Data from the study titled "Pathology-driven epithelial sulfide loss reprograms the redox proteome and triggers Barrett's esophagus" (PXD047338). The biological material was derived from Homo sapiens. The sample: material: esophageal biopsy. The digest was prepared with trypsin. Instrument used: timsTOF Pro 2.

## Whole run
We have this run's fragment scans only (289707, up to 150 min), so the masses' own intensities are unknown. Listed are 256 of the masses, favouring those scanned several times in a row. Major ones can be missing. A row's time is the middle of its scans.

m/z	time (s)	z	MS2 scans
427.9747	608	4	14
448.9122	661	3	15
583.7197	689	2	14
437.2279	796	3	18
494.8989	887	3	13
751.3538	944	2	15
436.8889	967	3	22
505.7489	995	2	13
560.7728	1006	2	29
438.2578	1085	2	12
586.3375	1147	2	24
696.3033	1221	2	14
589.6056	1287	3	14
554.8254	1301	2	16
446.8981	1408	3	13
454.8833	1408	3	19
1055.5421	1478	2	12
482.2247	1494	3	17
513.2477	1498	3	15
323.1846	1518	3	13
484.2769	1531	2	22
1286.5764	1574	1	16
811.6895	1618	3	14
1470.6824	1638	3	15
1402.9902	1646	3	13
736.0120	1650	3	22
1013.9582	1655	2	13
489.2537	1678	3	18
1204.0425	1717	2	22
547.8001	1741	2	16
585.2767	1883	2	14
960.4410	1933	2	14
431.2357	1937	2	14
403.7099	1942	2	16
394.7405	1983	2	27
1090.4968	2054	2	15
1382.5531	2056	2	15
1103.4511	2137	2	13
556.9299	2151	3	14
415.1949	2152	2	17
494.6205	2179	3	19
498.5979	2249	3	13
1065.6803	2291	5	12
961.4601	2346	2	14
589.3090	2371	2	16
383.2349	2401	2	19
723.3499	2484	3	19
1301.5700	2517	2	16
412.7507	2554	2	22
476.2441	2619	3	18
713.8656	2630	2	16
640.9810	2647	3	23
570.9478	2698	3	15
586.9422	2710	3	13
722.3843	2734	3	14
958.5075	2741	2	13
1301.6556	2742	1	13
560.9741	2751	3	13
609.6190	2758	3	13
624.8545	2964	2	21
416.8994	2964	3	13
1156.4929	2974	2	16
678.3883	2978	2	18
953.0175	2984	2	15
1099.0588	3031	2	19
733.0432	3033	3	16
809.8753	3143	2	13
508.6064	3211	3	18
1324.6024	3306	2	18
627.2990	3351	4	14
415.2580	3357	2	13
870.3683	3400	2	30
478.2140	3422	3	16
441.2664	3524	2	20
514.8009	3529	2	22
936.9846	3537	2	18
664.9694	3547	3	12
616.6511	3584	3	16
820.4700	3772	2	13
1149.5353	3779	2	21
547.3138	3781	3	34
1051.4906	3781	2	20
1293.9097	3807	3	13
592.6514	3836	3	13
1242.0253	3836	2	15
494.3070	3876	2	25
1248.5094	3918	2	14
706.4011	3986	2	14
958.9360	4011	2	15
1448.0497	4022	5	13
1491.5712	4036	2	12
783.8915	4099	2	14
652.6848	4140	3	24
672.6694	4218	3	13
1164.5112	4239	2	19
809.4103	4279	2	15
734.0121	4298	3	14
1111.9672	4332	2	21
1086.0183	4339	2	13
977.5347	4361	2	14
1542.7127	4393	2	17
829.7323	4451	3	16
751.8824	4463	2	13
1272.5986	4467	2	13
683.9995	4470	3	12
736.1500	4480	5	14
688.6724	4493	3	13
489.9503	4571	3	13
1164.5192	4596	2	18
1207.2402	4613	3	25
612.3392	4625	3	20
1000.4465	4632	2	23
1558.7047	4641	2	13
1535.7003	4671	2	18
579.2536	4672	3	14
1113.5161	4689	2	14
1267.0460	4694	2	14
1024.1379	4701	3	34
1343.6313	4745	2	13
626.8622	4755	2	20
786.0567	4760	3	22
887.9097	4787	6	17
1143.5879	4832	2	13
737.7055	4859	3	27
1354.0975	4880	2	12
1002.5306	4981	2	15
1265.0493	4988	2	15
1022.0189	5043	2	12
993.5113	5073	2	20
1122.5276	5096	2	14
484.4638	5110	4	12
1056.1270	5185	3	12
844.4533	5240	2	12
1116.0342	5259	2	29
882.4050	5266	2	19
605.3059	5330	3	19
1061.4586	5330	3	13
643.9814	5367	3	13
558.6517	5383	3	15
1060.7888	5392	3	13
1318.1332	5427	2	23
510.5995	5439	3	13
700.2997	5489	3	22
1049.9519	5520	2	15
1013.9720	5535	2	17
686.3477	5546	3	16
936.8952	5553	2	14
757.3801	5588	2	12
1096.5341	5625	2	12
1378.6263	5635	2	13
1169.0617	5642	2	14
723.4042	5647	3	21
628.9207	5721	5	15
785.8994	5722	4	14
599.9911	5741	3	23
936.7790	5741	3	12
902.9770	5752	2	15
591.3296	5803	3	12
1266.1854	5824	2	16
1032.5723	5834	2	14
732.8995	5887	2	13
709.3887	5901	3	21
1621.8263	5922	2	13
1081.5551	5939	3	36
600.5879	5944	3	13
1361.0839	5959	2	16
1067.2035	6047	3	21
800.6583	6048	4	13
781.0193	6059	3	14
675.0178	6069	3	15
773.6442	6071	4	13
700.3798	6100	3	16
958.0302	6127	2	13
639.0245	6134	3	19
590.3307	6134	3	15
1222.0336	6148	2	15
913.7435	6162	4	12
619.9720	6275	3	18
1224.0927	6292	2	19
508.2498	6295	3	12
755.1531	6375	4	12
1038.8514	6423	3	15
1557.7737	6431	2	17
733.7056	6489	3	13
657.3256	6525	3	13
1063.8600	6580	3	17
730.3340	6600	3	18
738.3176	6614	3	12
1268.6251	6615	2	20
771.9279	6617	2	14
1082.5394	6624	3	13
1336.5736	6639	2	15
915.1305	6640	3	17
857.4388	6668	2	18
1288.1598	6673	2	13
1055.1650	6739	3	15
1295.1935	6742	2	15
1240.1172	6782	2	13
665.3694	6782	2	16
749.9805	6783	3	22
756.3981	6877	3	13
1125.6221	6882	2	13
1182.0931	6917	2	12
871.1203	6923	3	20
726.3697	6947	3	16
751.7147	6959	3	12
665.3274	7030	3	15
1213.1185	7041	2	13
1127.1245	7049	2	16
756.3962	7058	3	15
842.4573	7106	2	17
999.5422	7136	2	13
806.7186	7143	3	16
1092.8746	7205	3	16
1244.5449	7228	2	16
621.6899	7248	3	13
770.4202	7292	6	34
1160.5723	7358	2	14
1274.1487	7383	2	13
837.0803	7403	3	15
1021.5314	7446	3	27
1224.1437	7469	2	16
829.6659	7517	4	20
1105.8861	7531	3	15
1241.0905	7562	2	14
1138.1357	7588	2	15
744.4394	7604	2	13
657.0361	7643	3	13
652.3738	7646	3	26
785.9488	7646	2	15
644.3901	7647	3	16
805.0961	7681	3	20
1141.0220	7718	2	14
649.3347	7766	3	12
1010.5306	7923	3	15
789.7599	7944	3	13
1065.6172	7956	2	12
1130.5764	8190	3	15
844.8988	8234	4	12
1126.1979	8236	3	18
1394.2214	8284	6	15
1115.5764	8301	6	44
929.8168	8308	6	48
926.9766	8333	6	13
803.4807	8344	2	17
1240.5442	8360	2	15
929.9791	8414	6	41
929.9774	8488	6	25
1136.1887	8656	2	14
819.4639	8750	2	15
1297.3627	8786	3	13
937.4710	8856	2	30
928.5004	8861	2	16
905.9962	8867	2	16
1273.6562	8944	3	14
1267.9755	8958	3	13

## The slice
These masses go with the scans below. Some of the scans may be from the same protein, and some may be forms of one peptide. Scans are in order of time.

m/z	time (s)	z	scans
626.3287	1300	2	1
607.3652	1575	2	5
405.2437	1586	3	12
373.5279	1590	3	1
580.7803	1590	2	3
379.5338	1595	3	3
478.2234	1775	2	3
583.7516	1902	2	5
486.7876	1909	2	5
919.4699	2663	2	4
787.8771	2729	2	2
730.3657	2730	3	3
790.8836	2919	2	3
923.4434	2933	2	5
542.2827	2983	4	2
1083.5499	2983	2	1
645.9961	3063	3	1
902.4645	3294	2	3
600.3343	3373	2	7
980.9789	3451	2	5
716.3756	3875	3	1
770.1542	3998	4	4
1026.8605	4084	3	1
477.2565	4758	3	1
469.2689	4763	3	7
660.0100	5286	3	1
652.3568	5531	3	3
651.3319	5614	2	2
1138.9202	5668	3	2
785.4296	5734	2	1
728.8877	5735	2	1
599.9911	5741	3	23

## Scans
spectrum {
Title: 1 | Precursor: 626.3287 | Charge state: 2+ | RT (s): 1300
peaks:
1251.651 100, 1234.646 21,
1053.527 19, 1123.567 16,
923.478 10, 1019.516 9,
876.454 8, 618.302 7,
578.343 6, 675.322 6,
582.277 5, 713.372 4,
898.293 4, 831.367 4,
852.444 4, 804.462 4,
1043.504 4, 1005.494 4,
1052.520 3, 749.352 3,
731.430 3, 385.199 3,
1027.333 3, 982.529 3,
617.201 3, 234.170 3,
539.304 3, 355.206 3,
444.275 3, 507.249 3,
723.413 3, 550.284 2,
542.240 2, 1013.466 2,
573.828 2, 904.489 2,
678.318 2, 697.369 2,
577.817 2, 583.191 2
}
Suggested sequence: KAEAEALYQTK (near certain, 99%)
Source protein: Keratin, type II cytoskeletal 4 (KRT4, P19013) (or a close relative), a common contaminant
Peak labels:
582.28  b6-H2O+
713.37  b7+
723.41  y6+
852.44  y7+
876.45  b8+
923.48  y8+
1052.52  y9+
1123.57  y10+
1251.65  prec+

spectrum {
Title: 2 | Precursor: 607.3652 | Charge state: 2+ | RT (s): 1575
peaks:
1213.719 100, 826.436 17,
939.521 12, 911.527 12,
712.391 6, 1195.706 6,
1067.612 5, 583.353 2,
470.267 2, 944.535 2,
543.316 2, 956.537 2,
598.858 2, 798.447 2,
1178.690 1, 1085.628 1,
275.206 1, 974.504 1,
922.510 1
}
Suggested sequence: LRAEIENIKK (near certain, 99%)
Source protein: Keratin, type II cytoskeletal 4 (KRT4, P19013) (or a close relative), a common contaminant
Peak labels:
275.21  y2+
470.27  b4+
583.35  b5+
712.39  b6+
798.45  a7+
826.44  b7+
911.53  a8+
939.52  b8+
944.54  y8+
1067.61  b9+
1213.72  prec+

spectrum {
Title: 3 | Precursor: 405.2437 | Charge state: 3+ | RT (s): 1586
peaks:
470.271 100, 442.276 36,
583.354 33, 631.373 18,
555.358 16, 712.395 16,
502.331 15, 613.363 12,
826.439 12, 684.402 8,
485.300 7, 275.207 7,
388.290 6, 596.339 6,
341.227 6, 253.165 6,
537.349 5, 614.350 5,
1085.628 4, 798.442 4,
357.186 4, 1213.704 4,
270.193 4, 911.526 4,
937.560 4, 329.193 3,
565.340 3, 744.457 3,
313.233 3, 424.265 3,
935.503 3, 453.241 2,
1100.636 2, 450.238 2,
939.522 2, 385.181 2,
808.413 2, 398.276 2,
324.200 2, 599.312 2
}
Same neutral mass as scan 2, at another charge and at about the same time. Shared peaks include scan 2's b4+, b5+, b6+, b7+, b8+ and y2+.
Suggested sequence: LRAEIENIKK (near certain, 99%)
Source protein: Keratin, type II cytoskeletal 4 (KRT4, P19013) (or a close relative), a common contaminant
Peak labels:
253.17  b2-NH3+
270.19  b2+
275.21  y2+
313.23  a3+
324.20  b3-NH3+
341.23  b3+
357.19  int(RAE)
388.29  y3+
442.28  a4+
453.24  b4-NH3+
470.27  b4+
502.33  y4+
555.36  a5+
565.34  b5-H2O+
583.35  b5+
613.36  y5-H2O+
614.35  y5-NH3+
631.37  y5+
684.40  a6+
712.40  b6+
744.46  y6+
798.44  a7+
826.44  b7+
911.53  a8+
939.52  b8+
1100.64  y9+

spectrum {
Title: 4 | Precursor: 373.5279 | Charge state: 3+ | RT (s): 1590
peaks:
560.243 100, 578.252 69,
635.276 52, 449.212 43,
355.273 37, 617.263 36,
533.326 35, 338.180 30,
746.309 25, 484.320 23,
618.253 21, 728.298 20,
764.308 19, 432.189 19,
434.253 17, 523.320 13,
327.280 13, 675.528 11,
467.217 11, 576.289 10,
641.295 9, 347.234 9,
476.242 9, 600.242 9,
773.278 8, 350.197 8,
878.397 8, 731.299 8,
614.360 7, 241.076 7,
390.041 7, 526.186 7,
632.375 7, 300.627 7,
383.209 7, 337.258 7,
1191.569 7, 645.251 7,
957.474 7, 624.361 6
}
Suggested sequence: KLLEGEE[Dehydrated]YR (likely, 65%); KLLEGE[Dehydrated]EYR (long shot, 20%)
Source protein: Keratin, type II cytoskeletal 4 (KRT4, P19013) (or a close relative), a common contaminant
Peak labels under the best match:
327.28  a3+
337.26  b3-H2O+
338.18  y2+
355.27  b3+
432.19  y3-NH3+
449.21  y3+
484.32  b4+
523.32  b5-H2O+
560.24  y4-H2O+
578.25  y4+
617.26  y5-H2O+
618.25  y5-NH3+
635.28  y5+
746.31  y6-H2O+
764.31  y6+

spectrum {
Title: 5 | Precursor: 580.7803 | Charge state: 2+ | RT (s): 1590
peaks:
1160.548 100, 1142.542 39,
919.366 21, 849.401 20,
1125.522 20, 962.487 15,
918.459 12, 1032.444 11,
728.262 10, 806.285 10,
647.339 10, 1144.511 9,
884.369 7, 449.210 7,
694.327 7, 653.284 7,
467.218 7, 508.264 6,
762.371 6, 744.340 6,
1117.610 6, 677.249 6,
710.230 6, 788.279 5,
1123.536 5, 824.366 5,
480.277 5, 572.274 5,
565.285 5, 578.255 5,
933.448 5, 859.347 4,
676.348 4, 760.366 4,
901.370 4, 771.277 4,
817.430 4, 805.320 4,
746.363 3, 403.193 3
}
Suggested sequence: KLLEGEEYR with an aluminium ion in place of three protons (+23.958 Da) (unlocalised) (very likely, 90%)
Source protein: Keratin, type II cytoskeletal 4 (KRT4, P19013) (or a close relative), a common contaminant
Peak labels:
449.21  y3-H2O+
467.22  y3+
508.26  b4+
565.29  b5+
578.26  y4-H2O+
653.28  y5+
694.33  b6+
788.28  y6-H2O+
806.29  y6+
919.37  y7+
1032.44  y8+

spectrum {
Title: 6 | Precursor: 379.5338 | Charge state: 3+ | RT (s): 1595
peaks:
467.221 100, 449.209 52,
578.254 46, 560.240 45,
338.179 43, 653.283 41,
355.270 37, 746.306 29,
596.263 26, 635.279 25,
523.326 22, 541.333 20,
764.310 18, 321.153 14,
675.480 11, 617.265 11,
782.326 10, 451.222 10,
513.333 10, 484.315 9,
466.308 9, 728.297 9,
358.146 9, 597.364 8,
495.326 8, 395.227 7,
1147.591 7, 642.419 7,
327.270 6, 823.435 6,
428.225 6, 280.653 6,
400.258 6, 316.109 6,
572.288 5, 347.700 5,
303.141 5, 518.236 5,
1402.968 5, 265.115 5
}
Against scan 5, this peptide measures about 23.97 Da lighter. The peaks in common include scan 5's y3+ and y5+. Moved by the same mass: that scan's y6+ to 782.33.
Suggested sequence: KLLEGEEYR (near certain, 99%)
Source protein: Keratin, type II cytoskeletal 4 (KRT4, P19013) (or a close relative), a common contaminant
Peak labels:
316.11  int(EGE)
321.15  y2-NH3+
327.27  a3+
338.18  y2+
355.27  b3+
449.21  y3-H2O+
467.22  y3+
484.32  b4+
513.33  a5+
523.33  b5-H2O+
541.33  b5+
578.25  y4-H2O+
596.26  y4+
635.28  y5-H2O+
653.28  y5+
764.31  y6-H2O+
782.33  y6+

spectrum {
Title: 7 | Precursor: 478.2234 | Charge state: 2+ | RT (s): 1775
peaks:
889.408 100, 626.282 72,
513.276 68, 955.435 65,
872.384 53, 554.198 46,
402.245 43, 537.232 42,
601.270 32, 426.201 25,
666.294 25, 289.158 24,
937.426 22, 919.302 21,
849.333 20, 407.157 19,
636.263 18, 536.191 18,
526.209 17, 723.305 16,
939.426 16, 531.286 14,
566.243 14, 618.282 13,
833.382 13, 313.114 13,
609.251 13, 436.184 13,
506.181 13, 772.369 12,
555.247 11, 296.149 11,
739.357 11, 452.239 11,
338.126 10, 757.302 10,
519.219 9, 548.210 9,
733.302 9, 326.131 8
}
Suggested sequence: SEIAELNR and an aluminium ion in place of three protons (+23.958 Da), position not fixed by the fragments (very likely, 90%)
Source protein: Keratin, type II cytoskeletal 4 (KRT4, P19013) (or a close relative), a common contaminant
Peak labels:
289.16  y2+
338.13  int(IAE[Cation:Al])
402.25  y3+
426.20  y7-NH3++
526.21  a5+
536.19  b5-H2O+
537.23  y4-H2O+
554.20  b5+
555.25  y4+
609.25  y5-NH3+
626.28  y5+
739.36  y6+
955.44  prec+

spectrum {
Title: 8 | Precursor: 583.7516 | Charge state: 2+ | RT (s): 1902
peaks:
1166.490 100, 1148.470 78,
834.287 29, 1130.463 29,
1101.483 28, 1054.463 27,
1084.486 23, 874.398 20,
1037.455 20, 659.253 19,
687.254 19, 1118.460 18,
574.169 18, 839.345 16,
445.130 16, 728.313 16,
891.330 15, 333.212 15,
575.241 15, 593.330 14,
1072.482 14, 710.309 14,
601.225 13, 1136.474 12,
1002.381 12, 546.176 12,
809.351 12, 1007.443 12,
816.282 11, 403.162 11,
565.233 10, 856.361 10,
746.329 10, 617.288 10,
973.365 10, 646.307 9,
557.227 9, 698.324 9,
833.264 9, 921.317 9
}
Suggested sequence: EYQELM[Oxidation]SVK + an aluminium ion in place of three protons (+23.958 Da) (site open) (very likely, 90%)
Source protein: Keratin, type II cytoskeletal 4 (KRT4, P19013) (or a close relative), a common contaminant
Peak labels:
333.21  y3+
403.16  b3-H2O+
445.13  int(YQE[Cation:Al])
546.18  a4+
574.17  b4+
575.24  prec-NH3++
593.33  y5+
687.25  b5+
728.31  y6-H2O+
746.33  y6+
816.28  b6-H2O+
834.29  b6+
921.32  b7+
1002.38  b8-H2O+
1037.46  y8+
1166.49  prec+

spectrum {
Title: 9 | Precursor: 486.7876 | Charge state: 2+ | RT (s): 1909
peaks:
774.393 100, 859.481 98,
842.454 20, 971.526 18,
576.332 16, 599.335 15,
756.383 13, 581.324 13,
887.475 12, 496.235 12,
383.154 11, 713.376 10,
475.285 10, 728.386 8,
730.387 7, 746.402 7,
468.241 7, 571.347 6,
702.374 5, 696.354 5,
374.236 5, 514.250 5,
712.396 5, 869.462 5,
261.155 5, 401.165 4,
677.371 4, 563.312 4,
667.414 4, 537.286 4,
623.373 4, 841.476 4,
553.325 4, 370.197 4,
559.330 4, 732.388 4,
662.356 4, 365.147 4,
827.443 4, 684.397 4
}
Suggested sequence: IIS[Dehydrated]TTTLNK (very likely, 85%); IIST[Dehydrated]TTLNK (long shot, 5%)
Source protein: Keratin, type II cytoskeletal 4 (KRT4, P19013) (or a close relative), a common contaminant
Peak labels under the best match:
261.16  y2+
374.24  y3+
475.29  y4+
576.33  y5+
581.32  b6-H2O+
599.34  b6+
677.37  y6+
728.39  y7-H2O+
746.40  y7+
841.48  y8-H2O+
842.45  y8-NH3+
859.48  y8+

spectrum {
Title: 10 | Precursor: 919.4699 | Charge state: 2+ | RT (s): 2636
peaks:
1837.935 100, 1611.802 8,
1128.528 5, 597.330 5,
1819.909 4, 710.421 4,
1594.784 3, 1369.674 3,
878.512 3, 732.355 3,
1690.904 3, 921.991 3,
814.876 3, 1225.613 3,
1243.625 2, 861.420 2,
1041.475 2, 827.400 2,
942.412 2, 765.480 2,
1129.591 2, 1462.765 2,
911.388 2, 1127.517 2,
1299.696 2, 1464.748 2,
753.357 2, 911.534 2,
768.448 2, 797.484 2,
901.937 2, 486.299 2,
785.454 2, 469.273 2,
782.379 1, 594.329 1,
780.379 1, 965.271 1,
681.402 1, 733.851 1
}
Suggested sequence: VQQLQISVDQH[Oxidation]GDNLK (long shot, 30%)
Source protein: Keratin, type II cytoskeletal 4 (KRT4, P19013) (or a close relative), a common contaminant, if the peptide is right
Peak labels:
469.27  b4+
597.33  b5+
710.42  b6+
827.40  y7+
861.42  y15-NH3++
878.51  b8-H2O+
942.41  y8+
1128.53  y10+
1369.67  y12+
1464.75  y13-H2O+
1837.94  prec+

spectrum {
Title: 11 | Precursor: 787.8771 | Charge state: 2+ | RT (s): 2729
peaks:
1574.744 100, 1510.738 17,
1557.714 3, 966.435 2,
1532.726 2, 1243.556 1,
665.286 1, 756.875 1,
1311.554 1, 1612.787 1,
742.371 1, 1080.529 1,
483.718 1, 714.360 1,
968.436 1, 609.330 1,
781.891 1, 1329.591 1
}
Suggested sequence: M[Oxidation]LREYQELM[Dioxidation]SVK (long shot, 35%)
Source protein: Keratin, type II cytoskeletal 4 (KRT4, P19013) (or a close relative), a common contaminant, if the peptide is right
Peak labels:
483.72  b7++
609.33  y5+
665.29  b10++
714.36  y11++
966.44  b7+
1311.55  b10-H2O+
1329.59  b10+
1574.74  prec+

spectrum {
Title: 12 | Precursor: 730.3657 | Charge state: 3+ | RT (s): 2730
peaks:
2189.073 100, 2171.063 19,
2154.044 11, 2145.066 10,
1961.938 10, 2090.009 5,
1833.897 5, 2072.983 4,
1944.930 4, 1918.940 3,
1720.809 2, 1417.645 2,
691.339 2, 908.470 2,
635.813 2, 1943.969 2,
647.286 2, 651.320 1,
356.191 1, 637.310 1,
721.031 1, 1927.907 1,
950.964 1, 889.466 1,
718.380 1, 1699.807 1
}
Suggested sequence: VQQLQISVDQHGDNLKNTK with an aluminium ion in place of three protons (+23.958 Da); the site is not settled (toss-up, 40%)
Source protein: Keratin, type II cytoskeletal 4 (KRT4, P19013) (or a close relative), a common contaminant, if the peptide is right
Peak labels:
356.19  b3+
647.29  y11++
889.47  y8+
1699.81  b15+
1720.81  y15+
1833.90  y16+
1943.97  y17-H2O+
1944.93  y17-NH3+
1961.94  y17+
2072.98  y18-NH3+
2090.01  y18+
2189.07  prec+

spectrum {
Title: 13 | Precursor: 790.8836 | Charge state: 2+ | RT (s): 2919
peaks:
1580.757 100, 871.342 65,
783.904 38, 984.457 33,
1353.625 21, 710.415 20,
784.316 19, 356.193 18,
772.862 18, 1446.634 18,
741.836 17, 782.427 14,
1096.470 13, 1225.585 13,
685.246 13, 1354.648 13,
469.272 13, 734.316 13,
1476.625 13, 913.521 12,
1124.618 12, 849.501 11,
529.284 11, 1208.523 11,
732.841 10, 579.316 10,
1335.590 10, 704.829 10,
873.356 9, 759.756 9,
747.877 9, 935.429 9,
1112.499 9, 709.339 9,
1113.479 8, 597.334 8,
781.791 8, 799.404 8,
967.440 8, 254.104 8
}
Suggested sequence: VQQLQISVDQHGDN (near certain, 99%)
Source protein: Keratin, type II cytoskeletal 4 (KRT4, P19013) (or a close relative), a common contaminant
Peak labels:
356.19  b3+
469.27  b4+
579.32  b5-H2O+
597.33  b5+
685.25  y6+
710.42  b6+
732.84  y13-NH3++
784.32  y7+
871.34  y8+
984.46  y9+
1112.50  y10+
1208.52  y11-NH3+
1225.59  y11+
1353.63  y12+
1580.76  prec+

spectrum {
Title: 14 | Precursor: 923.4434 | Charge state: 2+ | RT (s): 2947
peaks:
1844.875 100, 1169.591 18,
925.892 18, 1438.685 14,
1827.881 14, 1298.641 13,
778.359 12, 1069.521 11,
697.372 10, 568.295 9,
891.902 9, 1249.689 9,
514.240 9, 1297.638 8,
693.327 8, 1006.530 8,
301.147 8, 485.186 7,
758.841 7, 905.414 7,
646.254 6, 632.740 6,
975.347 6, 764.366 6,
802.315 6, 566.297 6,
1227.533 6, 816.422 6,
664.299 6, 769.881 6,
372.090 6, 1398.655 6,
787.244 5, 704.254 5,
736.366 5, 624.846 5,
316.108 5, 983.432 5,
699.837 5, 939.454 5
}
Suggested sequence: ATQFTGATGAIM[Oxidation]TTETTK (very likely, 90%)
Source protein: Desmoglein-2 (DSG2, Q14126)
Peak labels:
301.15  b3+
699.84  y14++
764.37  y15-H2O++
778.36  b8+
1169.59  y11+
1297.64  y13+
1298.64  y13+ isotope
1398.66  y14+

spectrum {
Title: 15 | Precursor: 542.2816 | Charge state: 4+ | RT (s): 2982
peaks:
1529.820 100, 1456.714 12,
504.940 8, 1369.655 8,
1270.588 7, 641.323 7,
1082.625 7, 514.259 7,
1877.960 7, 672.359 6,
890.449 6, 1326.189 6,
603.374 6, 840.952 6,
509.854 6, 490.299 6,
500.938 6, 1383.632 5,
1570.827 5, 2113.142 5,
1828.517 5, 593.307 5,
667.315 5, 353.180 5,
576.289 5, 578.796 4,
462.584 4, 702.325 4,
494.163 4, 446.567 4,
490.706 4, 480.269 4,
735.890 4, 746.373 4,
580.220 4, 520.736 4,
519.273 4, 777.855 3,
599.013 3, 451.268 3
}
Against scan 13, the neutral mass is about 585.34 Da heavier. Moved by the same mass: that scan's y6+ to 1270.59 (y11+ here), y7+ to 1369.66 (y12+ here), y8+ to 1456.71 (y13+ here).
Suggested sequence: VQQLQISVDQHGDN[Deamidated]LKNTK (very likely, 85%)
Source protein: Keratin, type II cytoskeletal 4 (KRT4, P19013) (or a close relative), a common contaminant
Peak labels:
451.27  b4-H2O+
490.30  y4+
514.26  y9++
603.37  y5+
890.45  y8+
1270.59  y11+
1369.66  y12+
1456.71  y13+

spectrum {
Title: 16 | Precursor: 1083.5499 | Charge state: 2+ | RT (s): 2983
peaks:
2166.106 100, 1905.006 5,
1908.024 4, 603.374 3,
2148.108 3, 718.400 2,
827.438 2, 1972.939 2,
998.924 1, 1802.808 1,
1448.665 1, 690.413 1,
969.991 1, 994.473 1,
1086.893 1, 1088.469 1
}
Suggested sequence: VQQLQISVDQHGDN[Deamidated]LKNTK (toss-up, 45%); VQQLQISVDQHGDNLKN[Deamidated]TK (long shot, 5%)
Source protein: Keratin, type II cytoskeletal 4 (KRT4, P19013) (or a close relative), a common contaminant, if the peptide is right
Peak labels under the best match:
603.37  y5+
718.40  y6+
969.99  y17++
2166.11  prec+

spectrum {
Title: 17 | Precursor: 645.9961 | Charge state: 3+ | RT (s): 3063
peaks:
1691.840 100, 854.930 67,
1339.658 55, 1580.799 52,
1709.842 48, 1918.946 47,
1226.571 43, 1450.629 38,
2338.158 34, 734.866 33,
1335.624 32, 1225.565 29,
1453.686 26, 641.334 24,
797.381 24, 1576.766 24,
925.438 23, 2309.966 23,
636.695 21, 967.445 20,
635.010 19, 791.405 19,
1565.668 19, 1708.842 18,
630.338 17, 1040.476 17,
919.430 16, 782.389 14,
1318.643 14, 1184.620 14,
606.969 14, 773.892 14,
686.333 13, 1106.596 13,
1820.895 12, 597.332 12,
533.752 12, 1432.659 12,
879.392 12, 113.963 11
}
Compared with scan 13, the neutral mass is about 355.21 Da heavier. Shared peaks include that scan's b5+. Moved by the same mass: scan 13's y6+ to 1040.48 (y9+ here), y8+ to 1226.57 (y11+ here), y9+ to 1339.66 (y12+ here), y11+ to 1580.80 (y14+ here), y12+ to 1708.84 (y15+ here).
Suggested sequence: VQQLQISVDQHGDNLKN (very likely, 90%)
Source protein: Keratin, type II cytoskeletal 4 (KRT4, P19013) (or a close relative), a common contaminant
Peak labels:
597.33  b5+
782.39  y14-NH3++
797.38  y7+
854.93  y15++
925.44  y8+
1040.48  y9+
1226.57  y11+
1339.66  y12+
1580.80  y14+
1691.84  y15-NH3+
1708.84  y15+

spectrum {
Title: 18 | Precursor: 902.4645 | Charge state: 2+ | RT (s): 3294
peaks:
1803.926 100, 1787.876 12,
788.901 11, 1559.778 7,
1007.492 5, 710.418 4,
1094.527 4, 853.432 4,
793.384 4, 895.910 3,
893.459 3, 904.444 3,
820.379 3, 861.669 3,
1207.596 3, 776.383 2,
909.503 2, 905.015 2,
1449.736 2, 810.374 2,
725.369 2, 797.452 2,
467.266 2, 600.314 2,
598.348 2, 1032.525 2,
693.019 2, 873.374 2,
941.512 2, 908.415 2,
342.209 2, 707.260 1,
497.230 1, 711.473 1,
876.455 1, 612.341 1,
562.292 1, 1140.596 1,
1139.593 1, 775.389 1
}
Suggested sequence: VQQLQISVDQHGD[Dehydrated]NLK (long shot, 30%)
Source protein: Keratin, type II cytoskeletal 4 (KRT4, P19013) (or a close relative), a common contaminant, if the peptide is right
Peak labels:
710.42  b6+
775.39  y7-H2O+
776.38  y7-NH3+
788.90  y14++
793.38  y7+
797.45  b7+
893.46  prec-H2O++
908.42  y8+
1007.49  y9+
1094.53  y10+
1139.59  b10+
1140.60  b10+ isotope
1207.60  y11+
1559.78  y14-NH3+
1803.93  prec+

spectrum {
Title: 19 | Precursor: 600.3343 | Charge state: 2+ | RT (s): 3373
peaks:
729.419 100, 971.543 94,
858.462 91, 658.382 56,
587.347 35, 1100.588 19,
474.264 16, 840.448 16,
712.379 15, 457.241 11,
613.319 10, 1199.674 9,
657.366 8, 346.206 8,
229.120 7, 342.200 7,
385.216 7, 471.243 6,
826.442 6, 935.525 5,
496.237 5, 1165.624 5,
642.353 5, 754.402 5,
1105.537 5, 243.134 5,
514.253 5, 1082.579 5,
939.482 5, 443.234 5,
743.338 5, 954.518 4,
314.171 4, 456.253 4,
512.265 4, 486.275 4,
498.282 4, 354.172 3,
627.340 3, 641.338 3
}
Suggested sequence: VELEAALQQAK (near certain, 99%)
Source protein: Keratin, type II cytoskeletal 4 (KRT4, P19013) (or a close relative), a common contaminant
Peak labels:
229.12  b2+
243.13  int(EL)
314.17  int(LEA)
342.20  b3+
346.21  y3+
456.25  y4-H2O+
457.24  y4-NH3+
471.24  b4+
474.26  y4+
486.28  y9++
587.35  y5+
613.32  b6+
658.38  y6+
729.42  y7+
840.45  y8-H2O+
858.46  y8+
954.52  y9-NH3+
971.54  y9+
1082.58  y10-H2O+
1100.59  y10+

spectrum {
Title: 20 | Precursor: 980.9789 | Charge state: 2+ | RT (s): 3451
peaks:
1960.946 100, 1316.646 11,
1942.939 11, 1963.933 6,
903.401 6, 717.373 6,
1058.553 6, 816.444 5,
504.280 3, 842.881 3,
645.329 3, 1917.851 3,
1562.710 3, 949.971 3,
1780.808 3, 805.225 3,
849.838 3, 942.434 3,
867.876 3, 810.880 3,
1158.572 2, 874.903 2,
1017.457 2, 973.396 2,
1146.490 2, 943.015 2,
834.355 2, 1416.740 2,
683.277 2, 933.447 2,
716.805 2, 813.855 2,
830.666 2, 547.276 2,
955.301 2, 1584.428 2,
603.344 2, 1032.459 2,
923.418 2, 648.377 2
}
Suggested sequence: VLEGM[Oxidation]VEENQVNVEVTR (very likely, 90%)
Source protein: Desmoglein-2 (DSG2, Q14126)
Peak labels:
504.28  y4+
603.34  y5+
645.33  b6+
816.44  y7+
874.90  y15++
903.40  b8+
1017.46  b9+
1058.55  y9+
1316.65  y11+
1960.95  prec+

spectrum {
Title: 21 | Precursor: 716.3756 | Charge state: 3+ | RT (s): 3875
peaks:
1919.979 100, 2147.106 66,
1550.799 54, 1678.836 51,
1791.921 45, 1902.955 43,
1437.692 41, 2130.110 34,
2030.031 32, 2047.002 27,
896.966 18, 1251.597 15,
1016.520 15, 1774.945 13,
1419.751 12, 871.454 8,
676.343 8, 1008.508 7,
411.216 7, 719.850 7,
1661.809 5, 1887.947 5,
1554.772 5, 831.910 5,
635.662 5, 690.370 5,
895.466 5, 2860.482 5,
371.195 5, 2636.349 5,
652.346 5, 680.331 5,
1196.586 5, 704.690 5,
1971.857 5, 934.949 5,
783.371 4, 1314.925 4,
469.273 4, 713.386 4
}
Suggested sequence: VQQLQISVDQHGD[Dehydrated]NLKNTK (long shot, 20%); VQQLQISVDQHGDNLKNT[Dehydrated]K (long shot, 15%)
Source protein: Keratin, type II cytoskeletal 4 (KRT4, P19013) (or a close relative), a common contaminant, if the peptide is right
Peak labels under the best match:
469.27  b4+
871.45  y8+
1008.51  y9+
1251.60  y11+
1437.69  y13+
1661.81  y15-NH3+
1678.84  y15+
1791.92  y16+
1902.96  y17-NH3+
1919.98  y17+
2030.03  y18-H2O+
2147.11  prec+

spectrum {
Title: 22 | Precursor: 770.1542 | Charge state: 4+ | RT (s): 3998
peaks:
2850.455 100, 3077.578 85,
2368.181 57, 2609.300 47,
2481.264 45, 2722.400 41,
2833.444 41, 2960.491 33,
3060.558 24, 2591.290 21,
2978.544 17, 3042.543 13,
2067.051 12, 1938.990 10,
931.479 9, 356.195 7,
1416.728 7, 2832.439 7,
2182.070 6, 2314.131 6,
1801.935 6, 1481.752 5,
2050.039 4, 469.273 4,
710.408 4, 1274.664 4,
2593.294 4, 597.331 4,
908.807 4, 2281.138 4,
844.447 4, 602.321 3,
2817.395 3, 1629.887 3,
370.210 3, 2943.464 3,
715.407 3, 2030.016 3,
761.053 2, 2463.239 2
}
Against scan 17, this peptide measures about 1141.62 Da heavier. The peaks in common include scan 17's b5+. Moved by the same mass: scan 17's y7+ to 1938.99 (y17+ here), y8+ to 2067.05 (y18+ here), y9+ to 2182.07 (y19+ here), y11+ to 2368.18 (y21+ here), y12+ to 2481.26 (y22+ here).
Suggested sequence: VQQLQISVDQHGDNLKNTKSEIAELNR (near certain, 99%)
Source protein: Keratin, type II cytoskeletal 4 (KRT4, P19013) (or a close relative), a common contaminant
Peak labels:
356.20  b3+
469.27  b4+
597.33  b5+
602.32  y5+
710.41  b6+
715.41  y6+
761.05  y20+++
844.45  y7+
931.48  y8+
1274.66  y11+
1416.73  y25-H2O++
1629.89  y14+
1801.94  y16+
1938.99  y17+
2050.04  y18-NH3+
2067.05  y18+
2182.07  y19+
2281.14  y20+
2368.18  y21+
2463.24  y22-H2O+
2481.26  y22+
2591.29  y23-H2O+
2609.30  y23+
2722.40  y24+
2832.44  y25-H2O+
2833.44  y25-NH3+
2850.46  y25+
2960.49  y26-H2O+
2978.54  y26+
3077.58  prec+

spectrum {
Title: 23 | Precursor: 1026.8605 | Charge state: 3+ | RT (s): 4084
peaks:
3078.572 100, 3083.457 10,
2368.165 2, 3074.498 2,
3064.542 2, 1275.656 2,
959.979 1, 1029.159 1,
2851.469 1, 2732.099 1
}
Suggested sequence: VQQLQISVDQHGDNLKN[Deamidated]TKSEIAELNR (long shot, 35%); VQQLQISVDQHGDNLKNTKSEIAELN[Deamidated]R (long shot, 15%)
Source protein: Keratin, type II cytoskeletal 4 (KRT4, P19013) (or a close relative), a common contaminant, if the peptide is right
Peak labels under the best match:
959.98  b17++
1275.66  y11+
2851.47  y25+
3078.57  prec+

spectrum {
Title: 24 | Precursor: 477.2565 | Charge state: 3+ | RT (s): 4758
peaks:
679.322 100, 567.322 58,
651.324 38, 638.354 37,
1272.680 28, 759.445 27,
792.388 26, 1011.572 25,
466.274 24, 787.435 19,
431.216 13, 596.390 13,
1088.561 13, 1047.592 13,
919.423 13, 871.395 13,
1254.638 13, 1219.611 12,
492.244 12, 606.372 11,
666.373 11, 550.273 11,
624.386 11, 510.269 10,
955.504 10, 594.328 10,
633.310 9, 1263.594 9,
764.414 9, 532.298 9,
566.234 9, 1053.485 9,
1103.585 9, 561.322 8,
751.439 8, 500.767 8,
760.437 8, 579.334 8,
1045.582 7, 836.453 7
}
Suggested sequence: LALDIEIATYRK plus an aluminium ion in place of three protons (+23.958 Da), site not determined (toss-up, 40%)
Source protein: Keratin, type II cytoskeletal 4 (KRT4, P19013) (or a close relative), a common contaminant, if the peptide is right
Peak labels:
466.27  y3+
550.27  b5+
567.32  y4+
633.31  b11-H2O++
638.35  y5+
651.32  a6+
679.32  b6+
751.44  y6+
792.39  b7+

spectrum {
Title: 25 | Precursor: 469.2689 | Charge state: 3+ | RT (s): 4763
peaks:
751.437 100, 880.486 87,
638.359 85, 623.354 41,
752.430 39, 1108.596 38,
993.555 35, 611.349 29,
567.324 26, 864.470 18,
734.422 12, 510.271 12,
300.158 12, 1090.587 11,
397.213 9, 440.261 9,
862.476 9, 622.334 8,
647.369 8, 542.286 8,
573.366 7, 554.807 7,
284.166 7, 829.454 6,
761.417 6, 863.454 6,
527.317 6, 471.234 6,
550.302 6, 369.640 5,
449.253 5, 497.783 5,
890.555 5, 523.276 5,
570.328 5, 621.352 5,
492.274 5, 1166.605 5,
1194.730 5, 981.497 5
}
Suggested sequence: LALDIEIATYRK (near certain, 99%)
Source protein: Keratin, type II cytoskeletal 4 (KRT4, P19013) (or a close relative), a common contaminant
Peak labels:
284.17  y4++
449.25  y3-NH3+
550.30  y4-NH3+
554.81  y9++
567.32  y4+
611.35  y10++
621.35  b11-H2O++
638.36  y5+
734.42  y6-NH3+
751.44  y6+
862.48  y7-H2O+
863.45  y7-NH3+
880.49  y7+
993.56  y8+
1090.59  y9-H2O+
1108.60  y9+

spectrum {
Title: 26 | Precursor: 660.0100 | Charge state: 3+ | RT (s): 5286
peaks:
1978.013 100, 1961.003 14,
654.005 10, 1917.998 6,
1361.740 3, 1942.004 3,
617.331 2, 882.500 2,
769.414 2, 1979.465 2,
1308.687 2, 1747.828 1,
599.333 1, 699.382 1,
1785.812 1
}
Suggested sequence: RVELEAALQQAKEELAR with an aluminium ion in place of three protons (+23.958 Da) (unlocalised) (long shot, 30%)
Source protein: Keratin, type II cytoskeletal 4 (KRT4, P19013) (or a close relative), a common contaminant, if the peptide is right
Peak labels:
654.01  prec-H2O+++
769.41  b7+
882.50  b8+

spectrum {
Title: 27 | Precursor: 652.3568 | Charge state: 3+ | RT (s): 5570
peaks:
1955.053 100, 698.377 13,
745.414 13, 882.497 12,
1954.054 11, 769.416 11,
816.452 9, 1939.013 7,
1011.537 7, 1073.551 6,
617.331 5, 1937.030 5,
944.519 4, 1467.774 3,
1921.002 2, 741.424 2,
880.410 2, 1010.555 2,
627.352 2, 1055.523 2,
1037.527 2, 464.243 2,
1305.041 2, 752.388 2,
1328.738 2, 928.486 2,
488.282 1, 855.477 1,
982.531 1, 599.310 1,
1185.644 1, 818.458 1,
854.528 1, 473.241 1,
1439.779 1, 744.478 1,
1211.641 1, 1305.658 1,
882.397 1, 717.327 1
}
Suggested sequence: RVELEAALQ[Deamidated]QAKEELAR (likely, 70%); RVELEAALQQAKEELAR at M+1 (long shot, 25%)
Source protein: Keratin, type II cytoskeletal 4 (KRT4, P19013) (or a close relative), a common contaminant
Peak labels under the best match:
464.24  y8-NH3++
488.28  y4+
599.31  y5-H2O+
617.33  y5+
627.35  b5+
698.38  b6+
741.42  a7+
745.41  y6+
752.39  b7-NH3+
769.42  b7+
816.45  y7+
882.50  b8+
944.52  y8+
1011.54  b9+
1055.52  y9-H2O+
1073.55  y9+
1439.78  a13+
1467.77  b13+
1955.05  prec+

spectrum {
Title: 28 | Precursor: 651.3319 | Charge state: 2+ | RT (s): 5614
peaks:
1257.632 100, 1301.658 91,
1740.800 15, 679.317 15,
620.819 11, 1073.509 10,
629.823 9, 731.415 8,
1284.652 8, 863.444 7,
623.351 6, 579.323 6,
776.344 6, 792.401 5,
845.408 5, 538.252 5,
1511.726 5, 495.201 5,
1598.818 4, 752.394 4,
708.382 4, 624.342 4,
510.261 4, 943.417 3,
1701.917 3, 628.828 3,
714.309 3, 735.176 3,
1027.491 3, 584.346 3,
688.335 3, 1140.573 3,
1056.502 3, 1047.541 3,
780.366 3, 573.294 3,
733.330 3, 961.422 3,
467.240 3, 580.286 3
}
Suggested sequence: LALDIEIATYR + an aluminium ion in place of three protons (+23.958 Da) (site open) (long shot, 20%); LALDLEIATYR and an aluminium ion in place of three protons (+23.958 Da), position not fixed by the fragments (long shot, 20%)
Source protein: Keratin, type II cytoskeletal 4 (KRT4, P19013) (or a close relative), a common contaminant, if the peptide is right
Peak labels under the best match:
510.26  y4+
623.35  y5+
679.32  b6+
776.34  y6+
792.40  b7+
863.44  b8+
1301.66  prec+

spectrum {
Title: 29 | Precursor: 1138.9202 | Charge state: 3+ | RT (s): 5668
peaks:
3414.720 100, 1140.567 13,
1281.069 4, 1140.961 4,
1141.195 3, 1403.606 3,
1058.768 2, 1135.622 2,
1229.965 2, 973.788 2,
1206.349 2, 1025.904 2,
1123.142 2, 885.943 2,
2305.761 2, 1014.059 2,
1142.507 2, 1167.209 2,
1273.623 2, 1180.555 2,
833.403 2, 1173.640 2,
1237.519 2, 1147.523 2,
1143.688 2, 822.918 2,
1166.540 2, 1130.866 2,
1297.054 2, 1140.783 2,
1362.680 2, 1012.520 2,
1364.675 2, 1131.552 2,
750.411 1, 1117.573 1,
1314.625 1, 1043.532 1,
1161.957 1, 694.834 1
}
Suggested sequence: ERESFLAPSSGVQPTLAM[Oxidation]PNIAVGQNVTVTER (toss-up, 60%)
Source protein: Desmoglein-2 (DSG2, Q14126), if the peptide is right
Peak labels:
694.83  b13++
822.92  y15++
833.40  b7+
885.94  b17++
1117.57  prec-CH4SO+++

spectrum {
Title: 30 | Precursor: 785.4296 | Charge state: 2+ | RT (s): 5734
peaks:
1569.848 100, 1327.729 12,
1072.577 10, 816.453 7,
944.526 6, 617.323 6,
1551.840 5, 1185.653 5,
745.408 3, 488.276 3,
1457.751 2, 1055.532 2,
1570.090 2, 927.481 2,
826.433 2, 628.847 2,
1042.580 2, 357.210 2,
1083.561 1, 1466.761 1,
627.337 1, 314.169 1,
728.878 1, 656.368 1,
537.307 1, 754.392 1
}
Suggested sequence: LEAALQQAKEELAR (near certain, 99%)
Source protein: Keratin, type II cytoskeletal 4 (KRT4, P19013) (or a close relative), a common contaminant
Peak labels:
314.17  b3+
488.28  y4+
617.32  y5+
628.85  y11++
728.88  y13++
745.41  y6+
816.45  y7+
927.48  y8-NH3+
944.53  y8+
1055.53  y9-NH3+
1072.58  y9+
1185.65  y10+
1327.73  y12+
1569.85  prec+

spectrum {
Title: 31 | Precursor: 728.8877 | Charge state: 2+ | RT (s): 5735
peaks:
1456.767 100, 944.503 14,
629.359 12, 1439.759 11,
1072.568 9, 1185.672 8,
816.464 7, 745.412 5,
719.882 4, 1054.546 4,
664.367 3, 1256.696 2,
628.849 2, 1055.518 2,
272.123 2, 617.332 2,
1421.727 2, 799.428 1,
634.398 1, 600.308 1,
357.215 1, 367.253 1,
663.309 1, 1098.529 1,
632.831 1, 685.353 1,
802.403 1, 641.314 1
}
Compared with scan 30, this peptide measures about 113.08 Da lighter. Recurring here: scan 30's y5+, y6+, y7+, y9+, y10+ and y11++.
Suggested sequence: EAALQQAKEELAR (near certain, 99%)
Source protein: Keratin, type II cytoskeletal 4 (KRT4, P19013) (or a close relative), a common contaminant
Peak labels:
272.12  b3+
600.31  y5-NH3+
617.33  y5+
628.85  y11++
632.83  b12-H2O++
641.31  b6+
664.37  y12++
719.88  prec-H2O++
745.41  y6+
799.43  y7-NH3+
816.46  y7+
944.50  y8+
1054.55  y9-H2O+
1072.57  y9+
1098.53  b10+
1185.67  y10+
1256.70  y11+
1456.77  prec+

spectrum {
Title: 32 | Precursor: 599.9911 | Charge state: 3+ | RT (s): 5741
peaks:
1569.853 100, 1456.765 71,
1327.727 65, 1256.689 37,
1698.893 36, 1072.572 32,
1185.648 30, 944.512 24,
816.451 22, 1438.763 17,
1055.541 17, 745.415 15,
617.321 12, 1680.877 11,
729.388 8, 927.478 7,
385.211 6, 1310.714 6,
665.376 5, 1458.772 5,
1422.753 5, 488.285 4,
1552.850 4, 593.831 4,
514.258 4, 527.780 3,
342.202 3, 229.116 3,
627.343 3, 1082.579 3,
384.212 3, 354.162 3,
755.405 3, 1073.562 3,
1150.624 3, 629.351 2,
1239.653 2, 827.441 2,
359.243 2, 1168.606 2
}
Against scan 30, this peptide measures about 228.11 Da heavier. Shared peaks include scan 30's y4+, y5+, y6+, y7+, y8+, y9+, y10+ and y12+.
Suggested sequence: VELEAALQQAKEELAR (near certain, 99%)
Source protein: Keratin, type II cytoskeletal 4 (KRT4, P19013) (or a close relative), a common contaminant
Peak labels:
229.12  b2+
342.20  b3+
359.24  y3+
488.29  y4+
527.78  y9-H2O++
617.32  y5+
745.42  y6+
816.45  y7+
927.48  y8-NH3+
944.51  y8+
1055.54  y9-NH3+
1072.57  y9+
1185.65  y10+
1239.65  y11-NH3+
1256.69  y11+
1327.73  y12+
1438.76  y13-H2O+
1456.77  y13+
1569.85  y14+
1680.88  y15-H2O+
1698.89  y15+

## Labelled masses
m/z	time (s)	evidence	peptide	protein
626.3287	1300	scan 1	KAEAEALYQTK	KRT4 (or a close relative), a contaminant
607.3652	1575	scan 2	LRAEIENIKK	KRT4 (or a close relative), a contaminant
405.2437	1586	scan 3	LRAEIENIKK	KRT4 (or a close relative), a contaminant
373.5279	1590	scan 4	KLLEGEE[Dehydrated]YR (site uncertain)	KRT4 (or a close relative), a contaminant
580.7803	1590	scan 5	KLLEGEEYR, carrying an aluminium ion in place of three protons (+23.958 Da) at an undetermined site	KRT4 (or a close relative), a contaminant
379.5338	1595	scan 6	KLLEGEEYR	KRT4 (or a close relative), a contaminant
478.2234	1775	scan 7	SEIAELNR with an aluminium ion in place of three protons (+23.958 Da) (unlocalised)	KRT4 (or a close relative), a contaminant
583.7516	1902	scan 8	EYQELM[Oxidation]SVK and an aluminium ion in place of three protons (+23.958 Da), position not fixed by the fragments	KRT4 (or a close relative), a contaminant
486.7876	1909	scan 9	IIS[Dehydrated]TTTLNK (site uncertain)	KRT4 (or a close relative), a contaminant
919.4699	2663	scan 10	VQQLQISVDQH[Oxidation]GDNLK (only a guess)	KRT4 (or a close relative), a contaminant, if the peptide is right
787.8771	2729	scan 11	M[Oxidation]LREYQELM[Dioxidation]SVK (only a guess)	KRT4 (or a close relative), a contaminant, if the peptide is right
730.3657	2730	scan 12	VQQLQISVDQHGDNLKNTK + an aluminium ion in place of three protons (+23.958 Da) (site open) (only a guess)	KRT4 (or a close relative), a contaminant, if the peptide is right
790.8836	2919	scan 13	VQQLQISVDQHGDN	KRT4 (or a close relative), a contaminant
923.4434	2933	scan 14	ATQFTGATGAIM[Oxidation]TTETTK	DSG2
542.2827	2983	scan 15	VQQLQISVDQHGDN[Deamidated]LKNTK	KRT4 (or a close relative), a contaminant
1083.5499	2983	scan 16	VQQLQISVDQHGDN[Deamidated]LKNTK (only a guess)	KRT4 (or a close relative), a contaminant, if the peptide is right
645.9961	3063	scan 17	VQQLQISVDQHGDNLKN	KRT4 (or a close relative), a contaminant
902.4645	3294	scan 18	VQQLQISVDQHGD[Dehydrated]NLK (only a guess)	KRT4 (or a close relative), a contaminant, if the peptide is right
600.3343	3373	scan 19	VELEAALQQAK	KRT4 (or a close relative), a contaminant
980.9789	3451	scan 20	VLEGM[Oxidation]VEENQVNVEVTR	DSG2
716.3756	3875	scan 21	VQQLQISVDQHGD[Dehydrated]NLKNTK (only a guess)	KRT4 (or a close relative), a contaminant, if the peptide is right
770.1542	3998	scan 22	VQQLQISVDQHGDNLKNTKSEIAELNR	KRT4 (or a close relative), a contaminant
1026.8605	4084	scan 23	VQQLQISVDQHGDNLKN[Deamidated]TKSEIAELNR (only a guess)	KRT4 (or a close relative), a contaminant, if the peptide is right
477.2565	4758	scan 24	LALDIEIATYRK with an aluminium ion in place of three protons (+23.958 Da); the site is not settled (only a guess)	KRT4 (or a close relative), a contaminant, if the peptide is right
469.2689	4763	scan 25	LALDIEIATYRK	KRT4 (or a close relative), a contaminant
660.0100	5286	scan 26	RVELEAALQQAKEELAR with an aluminium ion in place of three protons (+23.958 Da); the site is not settled (only a guess)	KRT4 (or a close relative), a contaminant, if the peptide is right
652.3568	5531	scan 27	RVELEAALQ[Deamidated]QAKEELAR (uncertain)	KRT4 (or a close relative), a contaminant
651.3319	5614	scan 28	LALDIEIATYR with an aluminium ion in place of three protons (+23.958 Da) (unlocalised) (only a guess)	KRT4 (or a close relative), a contaminant, if the peptide is right
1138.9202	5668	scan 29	ERESFLAPSSGVQPTLAM[Oxidation]PNIAVGQNVTVTER (uncertain)	DSG2, if the peptide is right
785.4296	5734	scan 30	LEAALQQAKEELAR	KRT4 (or a close relative), a contaminant
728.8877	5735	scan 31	EAALQQAKEELAR	KRT4 (or a close relative), a contaminant
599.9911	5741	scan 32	VELEAALQQAKEELAR	KRT4 (or a close relative), a contaminant

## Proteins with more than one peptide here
- Scans 1, 2, 3, 4, 5, 6, 7, 8, 9, 13, 15, 17, 19, 22, 25, 27, 30, 31 and 32: 16 peptides of Keratin, type II cytoskeletal 4 (KRT4, P19013), a common contaminant. These scans cover residues 323-360, 365-374, 401-417, 421-449 and 510-518 of its 520 residues. 4 of the peptides could also come from a close relative. Scans 10, 11, 12, 16, 18, 21, 23, 24, 26 and 28 may belong here too.
- Scans 14 and 20: 2 peptides of Desmoglein-2 (DSG2, Q14126). These scans cover residues 276-292 and 729-746 of its 1118 residues. Scan 29 may belong here too.